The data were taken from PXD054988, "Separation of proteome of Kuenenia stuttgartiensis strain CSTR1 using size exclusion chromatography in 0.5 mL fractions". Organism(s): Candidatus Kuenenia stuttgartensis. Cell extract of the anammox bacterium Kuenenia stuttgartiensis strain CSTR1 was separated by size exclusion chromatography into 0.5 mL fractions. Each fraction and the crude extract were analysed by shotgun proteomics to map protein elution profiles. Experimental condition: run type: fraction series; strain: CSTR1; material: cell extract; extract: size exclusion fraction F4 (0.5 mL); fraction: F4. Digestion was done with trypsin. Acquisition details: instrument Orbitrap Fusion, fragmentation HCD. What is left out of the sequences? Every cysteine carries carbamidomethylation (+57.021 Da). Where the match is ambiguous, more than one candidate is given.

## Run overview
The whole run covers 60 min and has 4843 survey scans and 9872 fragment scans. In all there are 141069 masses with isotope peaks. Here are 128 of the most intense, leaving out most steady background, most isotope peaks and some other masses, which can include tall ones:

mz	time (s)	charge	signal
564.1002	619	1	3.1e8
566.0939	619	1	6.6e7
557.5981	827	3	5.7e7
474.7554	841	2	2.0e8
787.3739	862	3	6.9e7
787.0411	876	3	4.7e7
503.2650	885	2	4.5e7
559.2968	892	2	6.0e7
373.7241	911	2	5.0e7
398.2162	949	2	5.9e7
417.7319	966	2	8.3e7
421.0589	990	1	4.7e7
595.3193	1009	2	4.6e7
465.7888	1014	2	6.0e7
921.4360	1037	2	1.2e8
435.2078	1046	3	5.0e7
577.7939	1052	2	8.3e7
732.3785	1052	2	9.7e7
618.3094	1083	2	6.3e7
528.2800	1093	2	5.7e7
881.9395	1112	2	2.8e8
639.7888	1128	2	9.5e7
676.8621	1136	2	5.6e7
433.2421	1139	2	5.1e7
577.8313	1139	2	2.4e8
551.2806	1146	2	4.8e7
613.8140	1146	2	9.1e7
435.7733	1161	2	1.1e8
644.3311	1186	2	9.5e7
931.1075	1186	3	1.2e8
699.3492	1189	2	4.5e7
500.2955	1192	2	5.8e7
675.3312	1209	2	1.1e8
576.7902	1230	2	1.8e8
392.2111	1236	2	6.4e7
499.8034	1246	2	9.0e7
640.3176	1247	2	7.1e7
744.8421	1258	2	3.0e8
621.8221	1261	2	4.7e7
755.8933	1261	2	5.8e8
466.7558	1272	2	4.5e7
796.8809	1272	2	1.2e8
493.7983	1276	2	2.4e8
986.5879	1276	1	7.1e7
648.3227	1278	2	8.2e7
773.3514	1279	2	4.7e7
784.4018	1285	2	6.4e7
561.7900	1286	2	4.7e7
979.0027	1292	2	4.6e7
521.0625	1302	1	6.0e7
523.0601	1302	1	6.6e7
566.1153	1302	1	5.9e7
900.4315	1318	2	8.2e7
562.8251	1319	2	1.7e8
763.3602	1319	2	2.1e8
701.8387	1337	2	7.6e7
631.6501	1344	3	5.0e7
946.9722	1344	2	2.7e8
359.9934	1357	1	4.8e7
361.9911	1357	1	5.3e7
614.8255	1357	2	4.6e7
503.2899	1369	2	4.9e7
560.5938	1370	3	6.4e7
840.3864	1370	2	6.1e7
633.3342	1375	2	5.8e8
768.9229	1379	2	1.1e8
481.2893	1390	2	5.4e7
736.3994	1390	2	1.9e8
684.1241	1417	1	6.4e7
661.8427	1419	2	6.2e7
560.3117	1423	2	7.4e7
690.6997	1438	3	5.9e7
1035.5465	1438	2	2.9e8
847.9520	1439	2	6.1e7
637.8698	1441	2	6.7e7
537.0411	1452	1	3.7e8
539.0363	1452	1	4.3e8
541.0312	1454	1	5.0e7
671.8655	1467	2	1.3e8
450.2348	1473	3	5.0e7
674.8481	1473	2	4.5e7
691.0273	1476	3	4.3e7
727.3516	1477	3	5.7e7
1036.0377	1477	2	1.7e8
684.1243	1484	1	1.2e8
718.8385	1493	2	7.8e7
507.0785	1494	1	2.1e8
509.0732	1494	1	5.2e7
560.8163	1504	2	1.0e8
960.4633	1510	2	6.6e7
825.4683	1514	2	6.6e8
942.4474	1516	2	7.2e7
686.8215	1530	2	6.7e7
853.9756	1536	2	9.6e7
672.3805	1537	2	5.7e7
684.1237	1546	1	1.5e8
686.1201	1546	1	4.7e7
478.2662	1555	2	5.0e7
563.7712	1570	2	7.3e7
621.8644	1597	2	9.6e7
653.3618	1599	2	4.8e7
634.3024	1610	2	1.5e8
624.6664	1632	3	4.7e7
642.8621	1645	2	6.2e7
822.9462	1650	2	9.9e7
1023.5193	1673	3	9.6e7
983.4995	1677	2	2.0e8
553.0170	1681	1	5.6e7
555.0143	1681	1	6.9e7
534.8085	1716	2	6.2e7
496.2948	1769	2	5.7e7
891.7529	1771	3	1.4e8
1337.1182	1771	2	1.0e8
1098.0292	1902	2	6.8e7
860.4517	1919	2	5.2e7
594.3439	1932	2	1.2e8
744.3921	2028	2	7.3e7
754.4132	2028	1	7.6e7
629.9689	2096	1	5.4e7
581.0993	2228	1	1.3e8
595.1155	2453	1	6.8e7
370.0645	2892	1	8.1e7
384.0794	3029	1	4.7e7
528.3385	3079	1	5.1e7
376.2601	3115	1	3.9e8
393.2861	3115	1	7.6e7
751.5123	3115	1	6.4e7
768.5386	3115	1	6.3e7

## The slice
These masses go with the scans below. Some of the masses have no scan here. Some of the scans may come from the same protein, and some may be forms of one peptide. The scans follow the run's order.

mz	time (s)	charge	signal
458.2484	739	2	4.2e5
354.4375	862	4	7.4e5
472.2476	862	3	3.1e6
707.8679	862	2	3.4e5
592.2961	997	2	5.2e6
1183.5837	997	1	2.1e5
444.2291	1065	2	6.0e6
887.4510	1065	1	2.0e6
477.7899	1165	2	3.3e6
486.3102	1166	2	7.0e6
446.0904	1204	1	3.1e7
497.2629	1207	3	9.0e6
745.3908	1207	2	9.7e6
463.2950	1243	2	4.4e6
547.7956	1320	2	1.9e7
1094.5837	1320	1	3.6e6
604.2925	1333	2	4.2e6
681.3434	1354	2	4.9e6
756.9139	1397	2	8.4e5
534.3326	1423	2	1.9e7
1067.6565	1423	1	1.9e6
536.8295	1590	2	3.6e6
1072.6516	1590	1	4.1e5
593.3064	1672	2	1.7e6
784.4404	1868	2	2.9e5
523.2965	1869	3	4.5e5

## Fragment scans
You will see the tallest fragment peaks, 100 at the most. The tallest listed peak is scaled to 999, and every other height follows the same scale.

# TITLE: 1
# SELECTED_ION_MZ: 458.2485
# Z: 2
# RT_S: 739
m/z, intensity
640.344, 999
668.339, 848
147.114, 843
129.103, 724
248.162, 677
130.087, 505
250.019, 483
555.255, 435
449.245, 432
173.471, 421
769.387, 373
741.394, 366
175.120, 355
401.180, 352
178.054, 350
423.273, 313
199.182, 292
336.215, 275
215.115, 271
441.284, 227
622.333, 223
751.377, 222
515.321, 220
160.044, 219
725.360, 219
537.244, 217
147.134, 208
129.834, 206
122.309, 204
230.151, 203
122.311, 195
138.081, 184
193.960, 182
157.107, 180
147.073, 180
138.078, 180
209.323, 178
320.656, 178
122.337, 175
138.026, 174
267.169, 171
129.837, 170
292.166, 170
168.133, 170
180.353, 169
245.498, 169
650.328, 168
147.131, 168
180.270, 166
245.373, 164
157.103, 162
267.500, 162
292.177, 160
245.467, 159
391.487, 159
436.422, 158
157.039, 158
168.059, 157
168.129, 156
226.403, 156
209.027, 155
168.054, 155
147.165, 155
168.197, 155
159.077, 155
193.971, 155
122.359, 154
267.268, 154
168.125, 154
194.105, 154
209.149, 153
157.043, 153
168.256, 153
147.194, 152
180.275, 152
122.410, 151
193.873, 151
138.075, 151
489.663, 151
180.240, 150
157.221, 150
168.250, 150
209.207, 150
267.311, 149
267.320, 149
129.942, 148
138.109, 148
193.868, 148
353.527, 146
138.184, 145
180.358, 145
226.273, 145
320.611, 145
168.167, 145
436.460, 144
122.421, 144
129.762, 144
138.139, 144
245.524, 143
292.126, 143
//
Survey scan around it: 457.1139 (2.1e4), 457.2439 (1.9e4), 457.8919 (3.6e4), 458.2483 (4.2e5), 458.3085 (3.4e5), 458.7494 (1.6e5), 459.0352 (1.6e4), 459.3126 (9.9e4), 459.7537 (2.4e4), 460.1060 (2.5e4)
Labelled peaks: 129.10 [y1-H2O], 130.09 [y1-NH3], 147.11 [y1], 230.15 [y2-H2O], 248.16 [y2], 336.22 [y6^2], 401.18 [b3], 449.25 [parent-H2O^2], 515.32 [y5], 537.24 [b5-H2O], 555.26 [b5], 640.34 [a6], 650.33 [b6-H2O], 668.34 [b6], 741.39 [a7], 751.38 [b7-H2O], 769.39 [b7]
Top candidate: EDRPGITK
Estimated probability: 65%

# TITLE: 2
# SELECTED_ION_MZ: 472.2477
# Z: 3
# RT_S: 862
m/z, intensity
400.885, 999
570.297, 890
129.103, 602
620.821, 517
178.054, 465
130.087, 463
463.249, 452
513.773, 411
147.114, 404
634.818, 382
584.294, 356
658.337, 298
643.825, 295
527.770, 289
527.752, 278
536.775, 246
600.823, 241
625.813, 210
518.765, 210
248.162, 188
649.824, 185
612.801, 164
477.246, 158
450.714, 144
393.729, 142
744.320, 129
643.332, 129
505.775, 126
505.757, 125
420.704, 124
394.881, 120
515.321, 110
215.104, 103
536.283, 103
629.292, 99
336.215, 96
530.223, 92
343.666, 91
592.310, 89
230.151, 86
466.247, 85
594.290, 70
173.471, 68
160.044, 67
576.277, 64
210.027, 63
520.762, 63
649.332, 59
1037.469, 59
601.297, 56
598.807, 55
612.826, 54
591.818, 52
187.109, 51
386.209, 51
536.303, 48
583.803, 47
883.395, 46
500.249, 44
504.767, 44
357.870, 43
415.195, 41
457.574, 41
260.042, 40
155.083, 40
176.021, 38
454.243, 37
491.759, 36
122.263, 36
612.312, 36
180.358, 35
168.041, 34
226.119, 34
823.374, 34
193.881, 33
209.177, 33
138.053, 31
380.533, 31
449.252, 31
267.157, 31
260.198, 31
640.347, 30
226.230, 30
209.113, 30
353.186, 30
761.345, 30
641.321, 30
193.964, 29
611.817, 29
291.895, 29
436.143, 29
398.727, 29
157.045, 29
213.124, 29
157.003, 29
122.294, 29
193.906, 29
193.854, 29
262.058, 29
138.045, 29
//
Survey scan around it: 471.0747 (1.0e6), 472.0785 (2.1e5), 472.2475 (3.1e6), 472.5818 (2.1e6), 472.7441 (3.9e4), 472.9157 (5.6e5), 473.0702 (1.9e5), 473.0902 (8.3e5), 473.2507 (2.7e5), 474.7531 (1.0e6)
Labelled peaks: 129.10 [y1-H2O], 130.09 [y1-NH3], 147.11 [y1], 187.11 [a2], 215.10 [b2], 230.15 [y2-H2O], 248.16 [y2], 336.22 [y6^2], 357.87 [y9^3], 393.73 [y7^2], 400.89 [y10^3], 415.20 [ERE internal], 450.71 [b7^2], 466.25 [parent-H2O^3], 500.25 [b4], 515.32 [y5], 527.75 [b9^2], 530.22 [DERE internal], 536.30 [y9^2], 584.29 [b10^2], 591.82 [y10-H2O^2], 592.31 [y10-NH3^2], 600.82 [y10^2], 601.30 [a5], 625.81 [b11-H2O^2], 629.29 [b5], 634.82 [b11^2], 649.33 [y11-H2O^2], 649.82 [y11-NH3^2], 658.34 [y11^2], 744.32 [b6], 883.40 [b7-NH3], 1037.47 [b9-NH3]
Top candidate: VDEREDRPGITK
Estimated probability: 99%

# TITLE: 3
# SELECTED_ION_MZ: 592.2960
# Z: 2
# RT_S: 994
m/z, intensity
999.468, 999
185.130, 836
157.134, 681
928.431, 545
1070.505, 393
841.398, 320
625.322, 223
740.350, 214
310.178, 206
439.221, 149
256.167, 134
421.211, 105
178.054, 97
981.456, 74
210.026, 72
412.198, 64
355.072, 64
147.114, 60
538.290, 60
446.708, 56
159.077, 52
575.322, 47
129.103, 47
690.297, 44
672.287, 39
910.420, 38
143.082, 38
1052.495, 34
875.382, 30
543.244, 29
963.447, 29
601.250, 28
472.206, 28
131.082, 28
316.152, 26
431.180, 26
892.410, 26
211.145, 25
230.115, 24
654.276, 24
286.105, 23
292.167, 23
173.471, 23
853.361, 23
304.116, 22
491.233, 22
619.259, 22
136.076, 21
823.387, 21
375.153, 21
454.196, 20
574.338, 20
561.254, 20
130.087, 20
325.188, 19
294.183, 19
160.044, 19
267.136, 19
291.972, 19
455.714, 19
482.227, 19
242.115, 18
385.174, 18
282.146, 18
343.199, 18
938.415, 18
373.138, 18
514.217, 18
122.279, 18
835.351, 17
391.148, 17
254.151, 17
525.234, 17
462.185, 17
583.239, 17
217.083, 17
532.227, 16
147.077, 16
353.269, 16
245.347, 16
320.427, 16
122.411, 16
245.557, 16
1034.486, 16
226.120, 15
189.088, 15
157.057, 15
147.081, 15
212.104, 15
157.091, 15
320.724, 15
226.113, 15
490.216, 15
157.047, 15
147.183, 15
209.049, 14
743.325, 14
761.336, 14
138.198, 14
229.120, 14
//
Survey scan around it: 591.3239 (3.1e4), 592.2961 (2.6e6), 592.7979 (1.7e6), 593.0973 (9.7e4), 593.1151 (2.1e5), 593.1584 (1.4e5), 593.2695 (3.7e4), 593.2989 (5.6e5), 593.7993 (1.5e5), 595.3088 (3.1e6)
Labelled peaks: 129.10 [y1-H2O], 130.09 [y1-NH3], 131.08 [AS-CO internal], 136.08 [immonium Y], 143.08 [AA internal], 147.11 [y1], 157.13 [a2], 159.08 [AS internal], 185.13 [b2], 189.09 [ST internal], 212.10 [AAS-H2O internal], 217.08 [TD internal], 229.12 [VE internal], 230.12 [AAS internal], 256.17 [b3], 286.11 [STD-H2O internal], 292.17 [y2-H2O], 304.12 [STD internal], 310.18 [y2], 316.15 [SVE internal], 325.19 [b4-H2O], 343.20 [b4], 375.15 [ASTD internal], 391.15 [STDS internal], 412.20 [y7-H2O^2], 421.21 [y3-H2O], 431.18 [DSVE internal], 439.22 [y3], 455.71 [y8-H2O^2], 491.23 [y9-H2O^2], 538.29 [y4], 625.32 [y5], 740.35 [y6], 823.39 [y7-H2O], 841.40 [y7], 910.42 [y8-H2O], 928.43 [y8], 981.46 [y9-H2O], 999.47 [y9], 1052.50 [y10-H2O], 1070.51 [y10]
Top candidate: LAASTDSVEYK
Estimated probability: 99%

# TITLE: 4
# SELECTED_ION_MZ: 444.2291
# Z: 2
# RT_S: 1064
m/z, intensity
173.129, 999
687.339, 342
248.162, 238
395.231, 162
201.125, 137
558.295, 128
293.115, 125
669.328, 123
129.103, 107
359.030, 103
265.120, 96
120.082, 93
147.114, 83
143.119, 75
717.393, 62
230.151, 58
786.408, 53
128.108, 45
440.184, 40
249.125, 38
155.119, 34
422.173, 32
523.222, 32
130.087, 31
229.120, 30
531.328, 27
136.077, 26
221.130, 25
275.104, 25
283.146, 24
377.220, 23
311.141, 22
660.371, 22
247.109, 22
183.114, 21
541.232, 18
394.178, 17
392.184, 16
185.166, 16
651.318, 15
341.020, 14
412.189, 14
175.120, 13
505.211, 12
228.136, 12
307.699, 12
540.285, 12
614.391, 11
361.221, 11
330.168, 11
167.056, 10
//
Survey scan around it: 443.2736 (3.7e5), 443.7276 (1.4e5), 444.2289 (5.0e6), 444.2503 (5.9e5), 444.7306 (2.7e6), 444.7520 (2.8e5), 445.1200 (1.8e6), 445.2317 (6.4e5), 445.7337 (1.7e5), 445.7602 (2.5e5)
Labelled peaks: 120.08 [immonium F], 129.10 [y1-H2O], 130.09 [y1-NH3], 136.08 [immonium Y], 147.11 [y1], 173.13 [a2], 183.11 [b2-H2O], 201.13 [b2], 221.13 [FT-CO internal], 229.12 [VE internal], 230.15 [y2-H2O], 248.16 [y2], 249.13 [FT internal], 265.12 [EY-CO internal], 275.10 [EY-H2O internal], 283.15 [YF-CO internal], 293.12 [EY internal], 311.14 [YF internal], 330.17 [b3], 377.22 [y3-H2O], 392.18 [VEY internal], 394.18 [YFT-H2O internal], 395.23 [y3], 412.19 [YFT internal], 422.17 [EYF-H2O internal], 440.18 [EYF internal], 540.29 [y4-H2O], 541.23 [EYFT internal], 558.30 [y4], 669.33 [y5-H2O], 687.34 [y5], 786.41 [y6]
Top candidate: TVEYFTK
Estimated probability: 99%

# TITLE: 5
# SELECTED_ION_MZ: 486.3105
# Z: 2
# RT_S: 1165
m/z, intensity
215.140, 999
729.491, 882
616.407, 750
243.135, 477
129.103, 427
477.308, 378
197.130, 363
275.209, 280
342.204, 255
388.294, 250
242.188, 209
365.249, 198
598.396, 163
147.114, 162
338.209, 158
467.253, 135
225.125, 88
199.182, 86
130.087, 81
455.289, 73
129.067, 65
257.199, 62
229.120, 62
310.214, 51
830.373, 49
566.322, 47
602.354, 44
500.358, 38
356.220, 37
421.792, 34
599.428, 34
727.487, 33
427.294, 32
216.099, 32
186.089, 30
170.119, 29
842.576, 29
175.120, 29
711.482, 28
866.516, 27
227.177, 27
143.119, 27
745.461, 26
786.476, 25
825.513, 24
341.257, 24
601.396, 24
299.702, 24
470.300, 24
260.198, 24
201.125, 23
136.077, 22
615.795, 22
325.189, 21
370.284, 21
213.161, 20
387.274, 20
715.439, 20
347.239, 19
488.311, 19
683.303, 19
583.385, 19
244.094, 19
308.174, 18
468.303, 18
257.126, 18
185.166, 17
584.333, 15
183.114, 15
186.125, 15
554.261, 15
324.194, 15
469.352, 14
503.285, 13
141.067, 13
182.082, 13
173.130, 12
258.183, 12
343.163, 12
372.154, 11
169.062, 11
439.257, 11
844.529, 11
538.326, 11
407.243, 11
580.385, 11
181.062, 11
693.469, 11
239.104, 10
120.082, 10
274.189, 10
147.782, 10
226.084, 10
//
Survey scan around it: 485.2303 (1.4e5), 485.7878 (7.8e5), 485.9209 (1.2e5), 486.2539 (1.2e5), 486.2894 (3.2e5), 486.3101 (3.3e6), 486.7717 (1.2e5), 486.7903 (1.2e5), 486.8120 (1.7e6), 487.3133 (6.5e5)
Labelled peaks: 129.10 [y1-H2O], 130.09 [y1-NH3], 147.11 [y1], 185.17 [VL-CO internal], 199.18 [II-CO internal], 201.13 [EV-CO internal], 213.16 [VL internal], 215.14 [a2], 225.13 [b2-H2O], 227.18 [II internal], 229.12 [EV internal], 242.19 [LK internal], 243.14 [b2], 257.20 [y2-H2O], 258.18 [y2-NH3], 275.21 [y2], 299.70 [y5-H2O^2], 324.19 [IEV-H2O internal], 338.21 [b3-H2O], 341.26 [VLK internal], 342.20 [IEV internal], 356.22 [b3], 365.25 [y6^2], 370.28 [y3-H2O], 388.29 [y3], 421.79 [y7^2], 455.29 [IIEV internal], 467.25 [b4-H2O], 469.35 [y4-H2O], 470.30 [EVLK internal], 477.31 [parent-H2O^2], 566.32 [b5-H2O], 584.33 [b5], 598.40 [y5-H2O], 616.41 [y5], 711.48 [y6-H2O], 729.49 [y6], 825.51 [b7], 842.58 [y7]
Top candidate: EIIEVLKK
Estimated probability: 75%
Likely also present: NEQVILVR (2+), giving 175.12 [y1], 244.09 [b2], 274.19 [y2], 372.15 [b3], 387.27 [y3], 500.36 [y4], 599.43 [y5], 727.49 [y6]

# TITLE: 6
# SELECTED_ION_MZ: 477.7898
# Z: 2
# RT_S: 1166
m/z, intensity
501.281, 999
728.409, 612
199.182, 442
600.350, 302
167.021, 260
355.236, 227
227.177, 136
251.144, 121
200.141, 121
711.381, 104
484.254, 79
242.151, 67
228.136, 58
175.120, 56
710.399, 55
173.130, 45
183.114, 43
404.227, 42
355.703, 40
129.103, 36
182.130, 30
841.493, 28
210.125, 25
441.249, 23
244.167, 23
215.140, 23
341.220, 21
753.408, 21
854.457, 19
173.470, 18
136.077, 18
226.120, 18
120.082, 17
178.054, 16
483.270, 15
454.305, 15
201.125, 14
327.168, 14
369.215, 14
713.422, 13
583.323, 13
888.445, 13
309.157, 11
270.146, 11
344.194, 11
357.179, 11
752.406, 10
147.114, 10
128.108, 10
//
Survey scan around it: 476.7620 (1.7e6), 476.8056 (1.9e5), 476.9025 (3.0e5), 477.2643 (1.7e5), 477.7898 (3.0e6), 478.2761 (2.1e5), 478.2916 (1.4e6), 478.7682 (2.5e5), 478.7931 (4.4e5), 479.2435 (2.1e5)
Labelled peaks: 175.12 [y1], 199.18 [a2], 200.14 [QV-CO internal], 226.12 [PGA internal], 227.18 [b2], 228.14 [QV internal], 242.15 [IQ internal], 251.14 [y5^2], 327.17 [PGAT internal], 341.22 [IQV internal], 355.24 [b3], 355.70 [y7-H2O^2], 404.23 [y4], 454.31 [b4], 483.27 [y5-H2O], 484.25 [y5-NH3], 501.28 [y5], 583.32 [y6-NH3], 600.35 [y6], 710.40 [y7-H2O], 711.38 [y7-NH3], 728.41 [y7], 841.49 [y8]
Top candidate: LIQVPGATR
Estimated probability: 99%

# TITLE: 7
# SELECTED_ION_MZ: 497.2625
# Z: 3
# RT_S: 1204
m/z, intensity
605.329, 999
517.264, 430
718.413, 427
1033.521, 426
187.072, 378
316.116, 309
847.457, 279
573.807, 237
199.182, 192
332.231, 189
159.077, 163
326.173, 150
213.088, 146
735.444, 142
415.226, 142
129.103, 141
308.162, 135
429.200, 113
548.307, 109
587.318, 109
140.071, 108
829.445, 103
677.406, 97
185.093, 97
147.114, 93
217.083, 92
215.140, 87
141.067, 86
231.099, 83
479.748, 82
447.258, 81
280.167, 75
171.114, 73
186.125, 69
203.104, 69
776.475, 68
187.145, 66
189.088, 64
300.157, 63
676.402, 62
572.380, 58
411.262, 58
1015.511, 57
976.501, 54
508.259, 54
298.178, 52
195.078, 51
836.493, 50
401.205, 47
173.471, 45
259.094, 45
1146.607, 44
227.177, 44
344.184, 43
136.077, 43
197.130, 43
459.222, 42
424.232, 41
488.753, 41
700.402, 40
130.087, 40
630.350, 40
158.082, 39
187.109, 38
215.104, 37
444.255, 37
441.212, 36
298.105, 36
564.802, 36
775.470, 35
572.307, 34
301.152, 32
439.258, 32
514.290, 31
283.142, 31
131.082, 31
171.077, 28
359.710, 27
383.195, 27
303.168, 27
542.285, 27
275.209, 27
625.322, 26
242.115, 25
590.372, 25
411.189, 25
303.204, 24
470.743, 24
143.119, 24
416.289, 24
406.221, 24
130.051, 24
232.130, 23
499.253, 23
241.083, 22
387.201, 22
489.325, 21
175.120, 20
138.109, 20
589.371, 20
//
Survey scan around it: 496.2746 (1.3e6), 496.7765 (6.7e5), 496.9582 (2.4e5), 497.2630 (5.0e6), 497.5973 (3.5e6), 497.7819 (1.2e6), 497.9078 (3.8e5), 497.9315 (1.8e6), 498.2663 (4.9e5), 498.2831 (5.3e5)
Labelled peaks: 129.10 [y1-H2O], 130.09 [y1-NH3], 131.08 [GT-CO internal], 138.11 [y2^2], 141.07 [GT-H2O internal], 143.12 [IG-CO internal], 147.11 [y1], 159.08 [GT internal], 171.11 [IG internal], 186.13 [GK internal], 187.07 [GE internal], 187.15 [TI-CO internal], 189.09 [TD-CO internal], 197.13 [TI-H2O internal], 199.18 [II-CO internal], 203.10 [a2], 213.09 [b2-H2O], 215.14 [TI internal], 217.08 [TD internal], 227.18 [II internal], 231.10 [b2], 241.08 [EE-H2O internal], 259.09 [EE internal], 275.21 [y2], 298.11 [GEE-H2O internal], 300.16 [IGE internal], 301.15 [DGK internal], 303.17 [y6^2], 316.12 [GEE internal], 326.17 [b3-H2O], 332.23 [y3], 344.18 [b3], 359.71 [y7^2], 401.21 [EIGT internal], 415.23 [y8-H2O^2], 424.23 [y8^2], 429.20 [IGEE internal], 439.26 [b4-H2O], 447.26 [y4], 479.75 [y9-H2O^2], 488.75 [y9^2], 508.26 [y10-H2O^2], 514.29 [b5], 517.26 [y10^2], 548.31 [y5], 564.80 [y11-H2O^2], 573.81 [y11^2], 587.32 [y6-H2O], 605.33 [y6], 625.32 [b6-H2O], 630.35 [y12^2], 700.40 [y7-H2O], 718.41 [y7], 829.45 [y8-H2O], 847.46 [y8], 976.50 [y9], 1015.51 [y10-H2O], 1033.52 [y10], 1146.61 [y11]
Top candidate: ETIIGEEIGTDGKK
Estimated probability: 99%

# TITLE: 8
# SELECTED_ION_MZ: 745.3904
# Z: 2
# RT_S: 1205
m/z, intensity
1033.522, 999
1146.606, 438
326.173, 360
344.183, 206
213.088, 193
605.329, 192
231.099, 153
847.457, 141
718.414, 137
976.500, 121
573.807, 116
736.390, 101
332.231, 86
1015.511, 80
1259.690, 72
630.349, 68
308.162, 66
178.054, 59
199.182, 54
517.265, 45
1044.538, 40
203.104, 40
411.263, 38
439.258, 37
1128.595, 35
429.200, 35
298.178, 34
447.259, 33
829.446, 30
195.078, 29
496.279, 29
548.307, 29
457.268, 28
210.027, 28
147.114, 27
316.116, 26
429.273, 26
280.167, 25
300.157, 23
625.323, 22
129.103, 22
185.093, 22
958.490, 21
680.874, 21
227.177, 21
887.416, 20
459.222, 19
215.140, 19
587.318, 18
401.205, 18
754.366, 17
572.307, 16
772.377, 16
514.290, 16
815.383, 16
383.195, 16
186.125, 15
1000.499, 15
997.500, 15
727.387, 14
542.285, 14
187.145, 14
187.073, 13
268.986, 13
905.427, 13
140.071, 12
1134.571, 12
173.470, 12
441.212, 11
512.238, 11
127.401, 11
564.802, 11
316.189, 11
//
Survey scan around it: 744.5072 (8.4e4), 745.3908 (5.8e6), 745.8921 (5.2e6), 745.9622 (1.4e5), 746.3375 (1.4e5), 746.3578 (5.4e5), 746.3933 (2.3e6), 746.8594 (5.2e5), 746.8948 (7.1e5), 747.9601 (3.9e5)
Same neutral mass as scan 7, in a different charge state and at about the same time. Shared peaks include scan 7's y7, y8, y9, y10, y10^2, y11, y11^2 and y12^2.
Labelled peaks: 129.10 [y1-H2O], 147.11 [y1], 186.13 [GK internal], 187.07 [GE internal], 187.15 [TI-CO internal], 199.18 [II-CO internal], 203.10 [a2], 213.09 [b2-H2O], 215.14 [TI internal], 227.18 [II internal], 231.10 [b2], 300.16 [IGE internal], 316.12 [GEE internal], 316.19 [a3], 326.17 [b3-H2O], 332.23 [y3], 344.18 [b3], 401.21 [EIGT internal], 429.20 [IGEE internal], 429.27 [a4], 439.26 [b4-H2O], 447.26 [y4], 457.27 [b4], 496.28 [b5-H2O], 514.29 [b5], 517.27 [y10^2], 548.31 [y5], 564.80 [y11-H2O^2], 573.81 [y11^2], 587.32 [y6-H2O], 605.33 [y6], 625.32 [b6-H2O], 630.35 [y12^2], 680.87 [y13^2], 718.41 [y7], 736.39 [parent-H2O^2], 754.37 [b7-H2O], 772.38 [b7], 829.45 [y8-H2O], 847.46 [y8], 958.49 [y9-H2O], 976.50 [y9], 1015.51 [y10-H2O], 1033.52 [y10], 1128.60 [y11-H2O], 1146.61 [y11], 1259.69 [y12]
Top candidate: ETIIGEEIGTDGKK
Estimated probability: 99%

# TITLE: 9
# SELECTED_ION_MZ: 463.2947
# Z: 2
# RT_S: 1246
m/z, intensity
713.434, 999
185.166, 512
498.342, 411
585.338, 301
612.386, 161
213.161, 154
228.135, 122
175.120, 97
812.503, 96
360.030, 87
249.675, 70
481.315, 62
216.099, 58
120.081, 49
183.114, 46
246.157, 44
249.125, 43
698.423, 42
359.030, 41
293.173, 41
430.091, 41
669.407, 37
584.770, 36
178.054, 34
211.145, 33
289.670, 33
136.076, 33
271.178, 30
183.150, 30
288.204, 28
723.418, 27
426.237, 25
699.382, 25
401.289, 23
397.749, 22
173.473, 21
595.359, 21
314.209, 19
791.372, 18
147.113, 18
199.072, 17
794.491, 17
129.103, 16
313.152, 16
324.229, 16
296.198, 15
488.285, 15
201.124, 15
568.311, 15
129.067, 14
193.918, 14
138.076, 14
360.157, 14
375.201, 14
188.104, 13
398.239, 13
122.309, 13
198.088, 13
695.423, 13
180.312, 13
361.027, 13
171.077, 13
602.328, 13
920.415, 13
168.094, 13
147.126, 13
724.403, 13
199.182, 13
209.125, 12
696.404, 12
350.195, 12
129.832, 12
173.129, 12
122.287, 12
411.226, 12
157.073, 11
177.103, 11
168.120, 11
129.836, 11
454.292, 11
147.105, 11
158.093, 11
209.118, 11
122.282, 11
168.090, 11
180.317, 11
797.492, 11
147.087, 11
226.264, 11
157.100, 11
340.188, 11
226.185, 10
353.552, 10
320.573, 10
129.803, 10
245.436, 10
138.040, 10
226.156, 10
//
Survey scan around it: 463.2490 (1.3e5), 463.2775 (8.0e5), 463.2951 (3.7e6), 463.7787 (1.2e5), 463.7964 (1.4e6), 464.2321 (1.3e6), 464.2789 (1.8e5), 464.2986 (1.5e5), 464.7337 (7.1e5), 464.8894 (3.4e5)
Labelled peaks: 158.09 [y1-NH3], 173.13 [VT-CO internal], 175.12 [y1], 183.11 [VT-H2O internal], 183.15 [PI-CO internal], 185.17 [a2], 188.10 [TN-CO internal], 198.09 [TN-H2O internal], 201.12 [VT internal], 211.15 [PI internal], 213.16 [b2], 216.10 [TN internal], 249.68 [y4^2], 271.18 [y2-NH3], 288.20 [y2], 296.20 [b3-H2O], 313.15 [TNP internal], 314.21 [b3], 324.23 [PII internal], 397.75 [y7-H2O^2], 398.24 [y7-NH3^2], 401.29 [y3], 411.23 [b4-NH3], 426.24 [TNPI internal], 454.29 [parent-H2O^2], 481.32 [y4-NH3], 498.34 [y4], 595.36 [y5-NH3], 612.39 [y5], 695.42 [y6-H2O], 696.40 [y6-NH3], 713.43 [y6], 794.49 [y7-H2O], 812.50 [y7]
Top candidate: LVTNPIIR
Estimated probability: 99%

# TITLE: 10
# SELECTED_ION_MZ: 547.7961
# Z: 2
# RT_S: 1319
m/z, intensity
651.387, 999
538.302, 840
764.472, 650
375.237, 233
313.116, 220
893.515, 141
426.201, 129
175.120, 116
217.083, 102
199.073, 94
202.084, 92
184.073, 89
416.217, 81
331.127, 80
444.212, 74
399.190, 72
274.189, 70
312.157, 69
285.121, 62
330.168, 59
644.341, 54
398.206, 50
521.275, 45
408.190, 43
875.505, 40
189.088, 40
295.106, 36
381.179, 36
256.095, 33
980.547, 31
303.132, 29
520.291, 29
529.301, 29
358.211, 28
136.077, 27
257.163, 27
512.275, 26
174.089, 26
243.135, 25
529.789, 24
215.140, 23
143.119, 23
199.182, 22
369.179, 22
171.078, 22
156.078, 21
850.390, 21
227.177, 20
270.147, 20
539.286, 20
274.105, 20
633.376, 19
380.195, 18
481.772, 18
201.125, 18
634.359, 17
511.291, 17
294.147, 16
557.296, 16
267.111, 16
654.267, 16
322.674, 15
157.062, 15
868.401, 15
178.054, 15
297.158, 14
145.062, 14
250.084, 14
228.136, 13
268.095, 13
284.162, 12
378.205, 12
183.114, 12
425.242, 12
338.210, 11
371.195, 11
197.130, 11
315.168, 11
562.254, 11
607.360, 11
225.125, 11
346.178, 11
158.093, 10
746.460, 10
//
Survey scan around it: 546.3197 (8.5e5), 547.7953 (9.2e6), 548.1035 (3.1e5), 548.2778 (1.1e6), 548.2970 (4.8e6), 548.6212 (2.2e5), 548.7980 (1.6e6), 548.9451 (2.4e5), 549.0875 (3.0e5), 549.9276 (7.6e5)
Labelled peaks: 136.08 [immonium Y], 145.06 [GS internal], 158.09 [y1-NH3], 174.09 [a3], 175.12 [y1], 183.11 [TV-H2O internal], 184.07 [b3-H2O], 189.09 [SE-CO internal], 199.07 [SE-H2O internal], 199.18 [LL-CO internal], 201.13 [TV internal], 202.08 [b3], 215.14 [EL-CO internal], 217.08 [SE internal], 225.13 [EL-H2O internal], 227.18 [LL internal], 243.14 [EL internal], 256.10 [GSE-H2O internal], 257.16 [y2-NH3], 274.11 [GSE internal], 274.19 [y2], 303.13 [a4], 312.16 [SEL-H2O internal], 313.12 [b4-H2O], 330.17 [SEL internal], 331.13 [b4], 358.21 [y3-NH3], 375.24 [y3], 378.21 [LYT internal], 416.22 [a5], 426.20 [b5-H2O], 444.21 [b5], 481.77 [y8-H2O^2], 520.29 [y4-H2O], 521.28 [y4-NH3], 529.30 [a6], 538.30 [y4], 539.29 [parent-NH3^2], 557.30 [b6], 633.38 [y5-H2O], 634.36 [y5-NH3], 651.39 [y5], 746.46 [y6-H2O], 764.47 [y6], 875.51 [y7-H2O], 893.52 [y7], 980.55 [y8]
Top candidate: GGSELLYTVR
Estimated probability: 99%

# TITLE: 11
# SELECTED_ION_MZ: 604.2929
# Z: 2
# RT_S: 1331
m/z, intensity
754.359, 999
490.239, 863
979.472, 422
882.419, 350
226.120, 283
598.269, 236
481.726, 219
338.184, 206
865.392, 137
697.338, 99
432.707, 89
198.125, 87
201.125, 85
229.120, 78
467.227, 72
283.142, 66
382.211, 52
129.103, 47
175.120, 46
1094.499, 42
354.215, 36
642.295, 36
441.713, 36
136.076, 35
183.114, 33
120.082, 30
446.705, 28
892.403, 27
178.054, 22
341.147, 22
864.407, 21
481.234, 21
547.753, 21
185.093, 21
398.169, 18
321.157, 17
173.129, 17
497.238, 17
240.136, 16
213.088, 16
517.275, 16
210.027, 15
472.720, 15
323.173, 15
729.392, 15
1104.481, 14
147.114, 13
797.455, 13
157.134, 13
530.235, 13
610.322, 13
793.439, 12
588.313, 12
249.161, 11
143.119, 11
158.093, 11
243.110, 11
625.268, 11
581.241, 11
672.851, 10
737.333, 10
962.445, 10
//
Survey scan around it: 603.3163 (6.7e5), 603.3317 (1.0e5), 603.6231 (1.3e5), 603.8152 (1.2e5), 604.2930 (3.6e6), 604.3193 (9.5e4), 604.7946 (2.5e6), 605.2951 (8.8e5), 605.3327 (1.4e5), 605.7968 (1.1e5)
Labelled peaks: 136.08 [immonium Y], 158.09 [y1-NH3], 175.12 [y1], 185.09 [DP-CO internal], 198.13 [PQ-CO internal], 201.13 [a2], 213.09 [DP internal], 226.12 [PQ internal], 229.12 [b2], 283.14 [PQG internal], 321.16 [y2-NH3], 338.18 [y2], 341.15 [DPQ internal], 382.21 [PQGV internal], 398.17 [DPQG internal], 432.71 [y7-H2O^2], 441.71 [y7^2], 467.23 [y3], 481.23 [y8-H2O^2], 481.73 [y8-NH3^2], 490.24 [y8^2], 547.75 [y9^2], 581.24 [y4-NH3], 598.27 [y4], 610.32 [b6], 642.30 [PQGVME internal], 697.34 [y5], 737.33 [y6-NH3], 754.36 [y6], 864.41 [y7-H2O], 865.39 [y7-NH3], 882.42 [y7], 962.45 [y8-NH3], 979.47 [y8], 1094.50 [y9]
Top candidate: IDPQGVMEYR
Estimated probability: 99%

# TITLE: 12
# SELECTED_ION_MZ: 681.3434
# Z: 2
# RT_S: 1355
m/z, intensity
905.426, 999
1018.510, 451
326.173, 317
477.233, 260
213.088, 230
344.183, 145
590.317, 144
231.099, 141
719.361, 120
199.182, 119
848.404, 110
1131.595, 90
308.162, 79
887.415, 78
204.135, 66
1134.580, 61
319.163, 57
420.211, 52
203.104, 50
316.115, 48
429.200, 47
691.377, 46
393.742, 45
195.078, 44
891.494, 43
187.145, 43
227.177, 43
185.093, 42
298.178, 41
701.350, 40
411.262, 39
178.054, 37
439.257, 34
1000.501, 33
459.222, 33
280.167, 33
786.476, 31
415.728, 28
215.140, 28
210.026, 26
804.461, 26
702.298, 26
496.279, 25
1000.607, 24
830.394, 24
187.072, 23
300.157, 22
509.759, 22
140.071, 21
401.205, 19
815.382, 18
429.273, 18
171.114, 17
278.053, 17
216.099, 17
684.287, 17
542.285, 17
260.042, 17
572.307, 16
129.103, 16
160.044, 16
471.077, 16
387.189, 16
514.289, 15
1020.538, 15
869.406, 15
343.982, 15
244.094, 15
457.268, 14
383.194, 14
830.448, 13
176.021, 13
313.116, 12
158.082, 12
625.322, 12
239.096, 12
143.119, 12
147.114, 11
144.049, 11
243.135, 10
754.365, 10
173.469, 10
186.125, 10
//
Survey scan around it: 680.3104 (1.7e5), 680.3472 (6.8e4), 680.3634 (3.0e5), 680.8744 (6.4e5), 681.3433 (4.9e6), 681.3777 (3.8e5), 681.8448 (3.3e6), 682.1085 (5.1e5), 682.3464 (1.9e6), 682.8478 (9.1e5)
Relative to scan 7, this peptide measures about 128.09 Da lighter. Recurring here: scan 7's b2, b3, b5 and y1. Shifted by that mass: scan 7's y3 to 204.14 (y2 here), y4 to 319.16 (y3 here), y5 to 420.21 (y4 here), y6 to 477.23 (y5 here), y7 to 590.32 (y6 here).
Labelled peaks: 129.10 [y1-H2O], 143.12 [IG-CO internal], 147.11 [y1], 171.11 [IG internal], 186.13 [y2-H2O], 187.07 [GE internal], 187.15 [TI-CO internal], 199.18 [II-CO internal], 203.10 [a2], 204.14 [y2], 213.09 [b2-H2O], 215.14 [TI internal], 227.18 [II internal], 231.10 [b2], 243.14 [EI internal], 300.16 [IGE internal], 316.12 [GEE internal], 319.16 [y3], 326.17 [b3-H2O], 344.18 [b3], 387.19 [IGTD internal], 401.21 [EIGT internal], 420.21 [y4], 429.20 [IGEE internal], 429.27 [a4], 439.26 [b4-H2O], 457.27 [b4], 459.22 [y5-H2O], 477.23 [y5], 496.28 [b5-H2O], 509.76 [y10^2], 514.29 [b5], 572.31 [y6-H2O], 590.32 [y6], 625.32 [b6-H2O], 701.35 [y7-H2O], 719.36 [y7], 754.37 [b7-H2O], 830.39 [y8-H2O], 848.40 [y8], 887.42 [y9-H2O], 905.43 [y9], 1000.50 [y10-H2O], 1018.51 [y10], 1131.60 [y11]
Top candidate: ETIIGEEIGTDGK
Estimated probability: 99%

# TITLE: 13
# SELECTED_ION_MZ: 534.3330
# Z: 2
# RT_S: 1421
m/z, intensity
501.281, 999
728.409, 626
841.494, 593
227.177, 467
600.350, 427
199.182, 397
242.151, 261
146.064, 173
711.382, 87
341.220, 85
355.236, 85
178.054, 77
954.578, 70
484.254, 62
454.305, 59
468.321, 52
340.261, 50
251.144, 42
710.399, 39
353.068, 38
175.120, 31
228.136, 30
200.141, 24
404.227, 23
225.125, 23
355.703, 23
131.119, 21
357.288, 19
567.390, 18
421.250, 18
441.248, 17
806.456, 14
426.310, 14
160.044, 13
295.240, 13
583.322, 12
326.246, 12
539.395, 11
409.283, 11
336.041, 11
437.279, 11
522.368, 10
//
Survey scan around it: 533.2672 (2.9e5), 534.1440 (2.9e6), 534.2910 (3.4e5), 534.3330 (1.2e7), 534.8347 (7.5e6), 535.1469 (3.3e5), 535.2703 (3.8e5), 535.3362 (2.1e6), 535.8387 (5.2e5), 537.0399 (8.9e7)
Compared with scan 6, the neutral mass is about 113.09 Da heavier. The peaks in common include that scan's b2, y1, y4, y5, y5^2, y6, y7 and y8. Shifted by that mass: that scan's b3 to 468.32 (b4 here), b4 to 567.39 (b5 here).
Labelled peaks: 175.12 [y1], 199.18 [a2], 200.14 [QV-CO internal], 227.18 [b2], 228.14 [QV internal], 242.15 [IQ internal], 251.14 [y5^2], 340.26 [b3], 341.22 [IQV internal], 355.24 [LIQ internal], 355.70 [y7-H2O^2], 404.23 [y4], 421.25 [y8^2], 454.31 [LIQV internal], 468.32 [b4], 484.25 [y5-NH3], 501.28 [y5], 539.40 [a5], 567.39 [b5], 583.32 [y6-NH3], 600.35 [y6], 710.40 [y7-H2O], 711.38 [y7-NH3], 728.41 [y7], 841.49 [y8], 954.58 [y9]
Top candidate: ILIQVPGATR
Estimated probability: 99%

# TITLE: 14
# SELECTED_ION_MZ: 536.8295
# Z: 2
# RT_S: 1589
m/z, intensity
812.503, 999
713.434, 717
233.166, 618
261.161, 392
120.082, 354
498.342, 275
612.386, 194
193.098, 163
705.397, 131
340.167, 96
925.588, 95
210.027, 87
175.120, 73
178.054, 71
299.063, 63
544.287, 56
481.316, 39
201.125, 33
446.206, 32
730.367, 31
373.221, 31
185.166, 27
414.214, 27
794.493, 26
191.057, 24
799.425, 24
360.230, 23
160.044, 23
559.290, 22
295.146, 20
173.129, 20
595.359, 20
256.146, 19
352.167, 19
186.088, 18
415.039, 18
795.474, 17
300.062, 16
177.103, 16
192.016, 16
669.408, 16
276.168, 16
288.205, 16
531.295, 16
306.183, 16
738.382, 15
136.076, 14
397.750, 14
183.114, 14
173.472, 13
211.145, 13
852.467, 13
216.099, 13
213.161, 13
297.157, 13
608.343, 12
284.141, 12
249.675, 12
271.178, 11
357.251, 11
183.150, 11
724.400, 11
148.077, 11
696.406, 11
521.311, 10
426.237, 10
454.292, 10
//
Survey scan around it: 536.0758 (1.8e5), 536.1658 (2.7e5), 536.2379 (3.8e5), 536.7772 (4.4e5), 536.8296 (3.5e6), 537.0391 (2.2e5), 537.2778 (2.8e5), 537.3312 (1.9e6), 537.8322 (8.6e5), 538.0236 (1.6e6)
Against scan 9, this peptide measures about 147.07 Da heavier. Recurring here: scan 9's y1, y2, y4, y4^2, y5, y6 and y7. Shifted by that mass: scan 9's b2 to 360.23 (b3 here).
Labelled peaks: 120.08 [immonium F], 173.13 [VT-CO internal], 175.12 [y1], 183.11 [VT-H2O internal], 183.15 [PI-CO internal], 185.17 [LV-CO internal], 201.13 [VT internal], 211.15 [PI internal], 213.16 [LV internal], 216.10 [TN internal], 233.17 [a2], 249.68 [y4^2], 261.16 [b2], 271.18 [y2-NH3], 288.21 [y2], 360.23 [b3], 397.75 [y7-H2O^2], 426.24 [TNPI internal], 454.29 [y8-H2O^2], 481.32 [y4-NH3], 498.34 [y4], 595.36 [y5-NH3], 612.39 [y5], 696.41 [y6-NH3], 713.43 [y6], 794.49 [y7-H2O], 795.47 [y7-NH3], 812.50 [y7], 925.59 [y8]
Top candidate: FLVTNPIIR
Estimated probability: 99%

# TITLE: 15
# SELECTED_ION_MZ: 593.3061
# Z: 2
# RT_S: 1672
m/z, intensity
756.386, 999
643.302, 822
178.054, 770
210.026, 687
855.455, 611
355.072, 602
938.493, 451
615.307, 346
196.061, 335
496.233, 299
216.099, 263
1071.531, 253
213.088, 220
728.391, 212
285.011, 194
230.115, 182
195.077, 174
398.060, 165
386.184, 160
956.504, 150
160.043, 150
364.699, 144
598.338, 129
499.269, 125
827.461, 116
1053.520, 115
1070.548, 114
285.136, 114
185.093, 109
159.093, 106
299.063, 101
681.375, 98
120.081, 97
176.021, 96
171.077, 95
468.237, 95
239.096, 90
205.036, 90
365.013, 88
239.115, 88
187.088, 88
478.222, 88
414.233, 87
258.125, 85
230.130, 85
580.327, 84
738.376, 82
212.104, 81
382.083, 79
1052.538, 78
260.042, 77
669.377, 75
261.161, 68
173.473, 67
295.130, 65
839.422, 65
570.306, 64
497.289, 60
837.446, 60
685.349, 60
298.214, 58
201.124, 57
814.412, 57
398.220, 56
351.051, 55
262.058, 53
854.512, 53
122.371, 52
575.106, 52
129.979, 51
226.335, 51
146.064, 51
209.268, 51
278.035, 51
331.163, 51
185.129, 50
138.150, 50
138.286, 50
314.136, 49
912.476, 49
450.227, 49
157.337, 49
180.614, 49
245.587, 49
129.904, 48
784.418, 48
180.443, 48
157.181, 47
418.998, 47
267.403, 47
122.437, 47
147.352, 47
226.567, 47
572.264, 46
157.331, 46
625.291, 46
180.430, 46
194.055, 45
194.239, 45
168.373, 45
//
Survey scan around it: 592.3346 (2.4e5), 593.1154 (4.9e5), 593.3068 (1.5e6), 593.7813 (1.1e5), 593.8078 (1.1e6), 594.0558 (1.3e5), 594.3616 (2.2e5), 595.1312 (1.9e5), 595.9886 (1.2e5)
Labelled peaks: 120.08 [immonium F], 159.09 [immonium W], 212.10 [y2-H2O], 213.09 [y2-NH3], 230.12 [y2], 230.13 [a2], 258.13 [b2], 314.14 [y3-NH3], 331.16 [y3], 386.18 [THF internal], 398.22 [HFL internal], 468.24 [a4], 478.22 [b4-H2O], 496.23 [b4], 497.29 [HFLV internal], 499.27 [THFL internal], 572.26 [WTHF internal], 615.31 [a5], 625.29 [b5-H2O], 643.30 [b5], 728.39 [a6], 738.38 [b6-H2O], 756.39 [b6], 827.46 [a7], 837.45 [b7-H2O], 855.46 [b7], 938.49 [b8-H2O], 956.50 [b8], 1052.54 [b9-H2O], 1053.52 [b9-NH3], 1070.55 [b9]
Top candidate: AWTHFLVTNP
Estimated probability: 99%

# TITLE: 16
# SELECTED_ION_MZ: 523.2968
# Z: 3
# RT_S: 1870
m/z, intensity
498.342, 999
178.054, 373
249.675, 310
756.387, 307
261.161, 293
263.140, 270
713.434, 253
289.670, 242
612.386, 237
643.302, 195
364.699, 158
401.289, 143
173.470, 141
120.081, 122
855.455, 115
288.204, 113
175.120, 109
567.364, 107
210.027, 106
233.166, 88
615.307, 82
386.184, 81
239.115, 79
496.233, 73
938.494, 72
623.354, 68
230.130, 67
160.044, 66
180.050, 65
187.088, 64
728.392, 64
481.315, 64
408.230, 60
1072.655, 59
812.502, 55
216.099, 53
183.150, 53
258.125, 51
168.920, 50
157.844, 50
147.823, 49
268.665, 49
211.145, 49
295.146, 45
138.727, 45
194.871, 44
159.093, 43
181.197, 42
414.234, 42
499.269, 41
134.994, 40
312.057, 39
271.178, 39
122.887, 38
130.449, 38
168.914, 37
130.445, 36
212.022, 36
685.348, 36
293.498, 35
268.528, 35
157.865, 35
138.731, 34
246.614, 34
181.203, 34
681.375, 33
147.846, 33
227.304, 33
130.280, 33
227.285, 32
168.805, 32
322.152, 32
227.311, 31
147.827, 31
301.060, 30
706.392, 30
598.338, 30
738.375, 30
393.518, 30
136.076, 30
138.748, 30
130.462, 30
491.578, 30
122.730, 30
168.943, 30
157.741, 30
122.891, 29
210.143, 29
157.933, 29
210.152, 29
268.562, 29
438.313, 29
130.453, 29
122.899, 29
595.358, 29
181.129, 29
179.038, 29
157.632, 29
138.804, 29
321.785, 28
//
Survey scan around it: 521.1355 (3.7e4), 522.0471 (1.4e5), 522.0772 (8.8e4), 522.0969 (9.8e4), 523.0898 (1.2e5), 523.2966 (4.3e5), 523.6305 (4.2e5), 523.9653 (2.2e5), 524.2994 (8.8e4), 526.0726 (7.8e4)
Against scan 15, this peptide measures about 382.27 Da heavier. The peaks in common include that scan's b2, b4, b5, b6 and b7. Shifted by that mass: that scan's y2 to 612.39 (y5 here), y3 to 713.43 (y6 here).
Labelled peaks: 120.08 [immonium F], 159.09 [immonium W], 175.12 [y1], 183.15 [PI-CO internal], 211.15 [PI internal], 216.10 [TN internal], 230.13 [a2], 233.17 [FL-CO internal], 239.12 [TH internal], 249.68 [y4^2], 258.13 [b2], 261.16 [FL internal], 271.18 [y2-NH3], 288.20 [y2], 322.15 [b5^2], 386.18 [THF internal], 401.29 [y3], 481.32 [y4-NH3], 496.23 [b4], 498.34 [y4], 499.27 [THFL internal], 595.36 [y5-NH3], 612.39 [y5], 615.31 [a5], 643.30 [b5], 713.43 [y6], 728.39 [a6], 738.38 [b6-H2O], 756.39 [b6], 812.50 [y7], 855.46 [b7], 938.49 [b8-H2O], 1072.66 [y9]
Top candidate: AWTHFLVTNPIIR
Estimated probability: 99%

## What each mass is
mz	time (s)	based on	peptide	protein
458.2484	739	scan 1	EDRPGITK (uncertain)	secF, if the peptide is right
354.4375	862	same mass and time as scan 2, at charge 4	VDEREDRPGITK	secF
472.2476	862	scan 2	VDEREDRPGITK	secF
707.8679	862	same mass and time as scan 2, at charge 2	VDEREDRPGITK	secF
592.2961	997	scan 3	LAASTDSVEYK	secF
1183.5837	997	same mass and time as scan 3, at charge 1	LAASTDSVEYK	secF
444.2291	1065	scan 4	TVEYFTK	secF
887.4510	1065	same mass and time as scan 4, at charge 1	TVEYFTK	secF
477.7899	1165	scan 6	LIQVPGATR	secF
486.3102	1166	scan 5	EIIEVLKK (uncertain)	secF, if the peptide is right
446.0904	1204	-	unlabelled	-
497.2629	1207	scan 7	ETIIGEEIGTDGKK	secF
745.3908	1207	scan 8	ETIIGEEIGTDGKK	secF
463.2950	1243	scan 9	LVTNPIIR	secF
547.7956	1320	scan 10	GGSELLYTVR	secF
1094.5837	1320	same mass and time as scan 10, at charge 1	GGSELLYTVR	secF
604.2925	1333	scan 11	IDPQGVMEYR	secF
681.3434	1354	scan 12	ETIIGEEIGTDGK	secF
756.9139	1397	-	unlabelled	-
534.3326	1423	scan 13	ILIQVPGATR	secF
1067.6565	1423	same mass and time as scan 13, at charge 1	ILIQVPGATR	secF
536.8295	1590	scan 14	FLVTNPIIR	secF
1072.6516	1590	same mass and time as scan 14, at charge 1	FLVTNPIIR	secF
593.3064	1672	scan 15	AWTHFLVTNP	secF
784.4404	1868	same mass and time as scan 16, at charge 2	AWTHFLVTNPIIR	secF
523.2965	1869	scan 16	AWTHFLVTNPIIR	secF

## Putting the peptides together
- Scans 2, 3, 4, 6, 7, 8, 9, 10, 11, 12, 13, 14, 15 and 16: 13 peptides of Multifunctional fusion protein (secF, A0A6G7GKN5, Kuenenia stuttgartiensis). These scans cover residues 52-78, 83-89, 100-121, 131-140, 149-158 and 178-188 of its 1158 residues. Scans 1 and 5 may belong here too.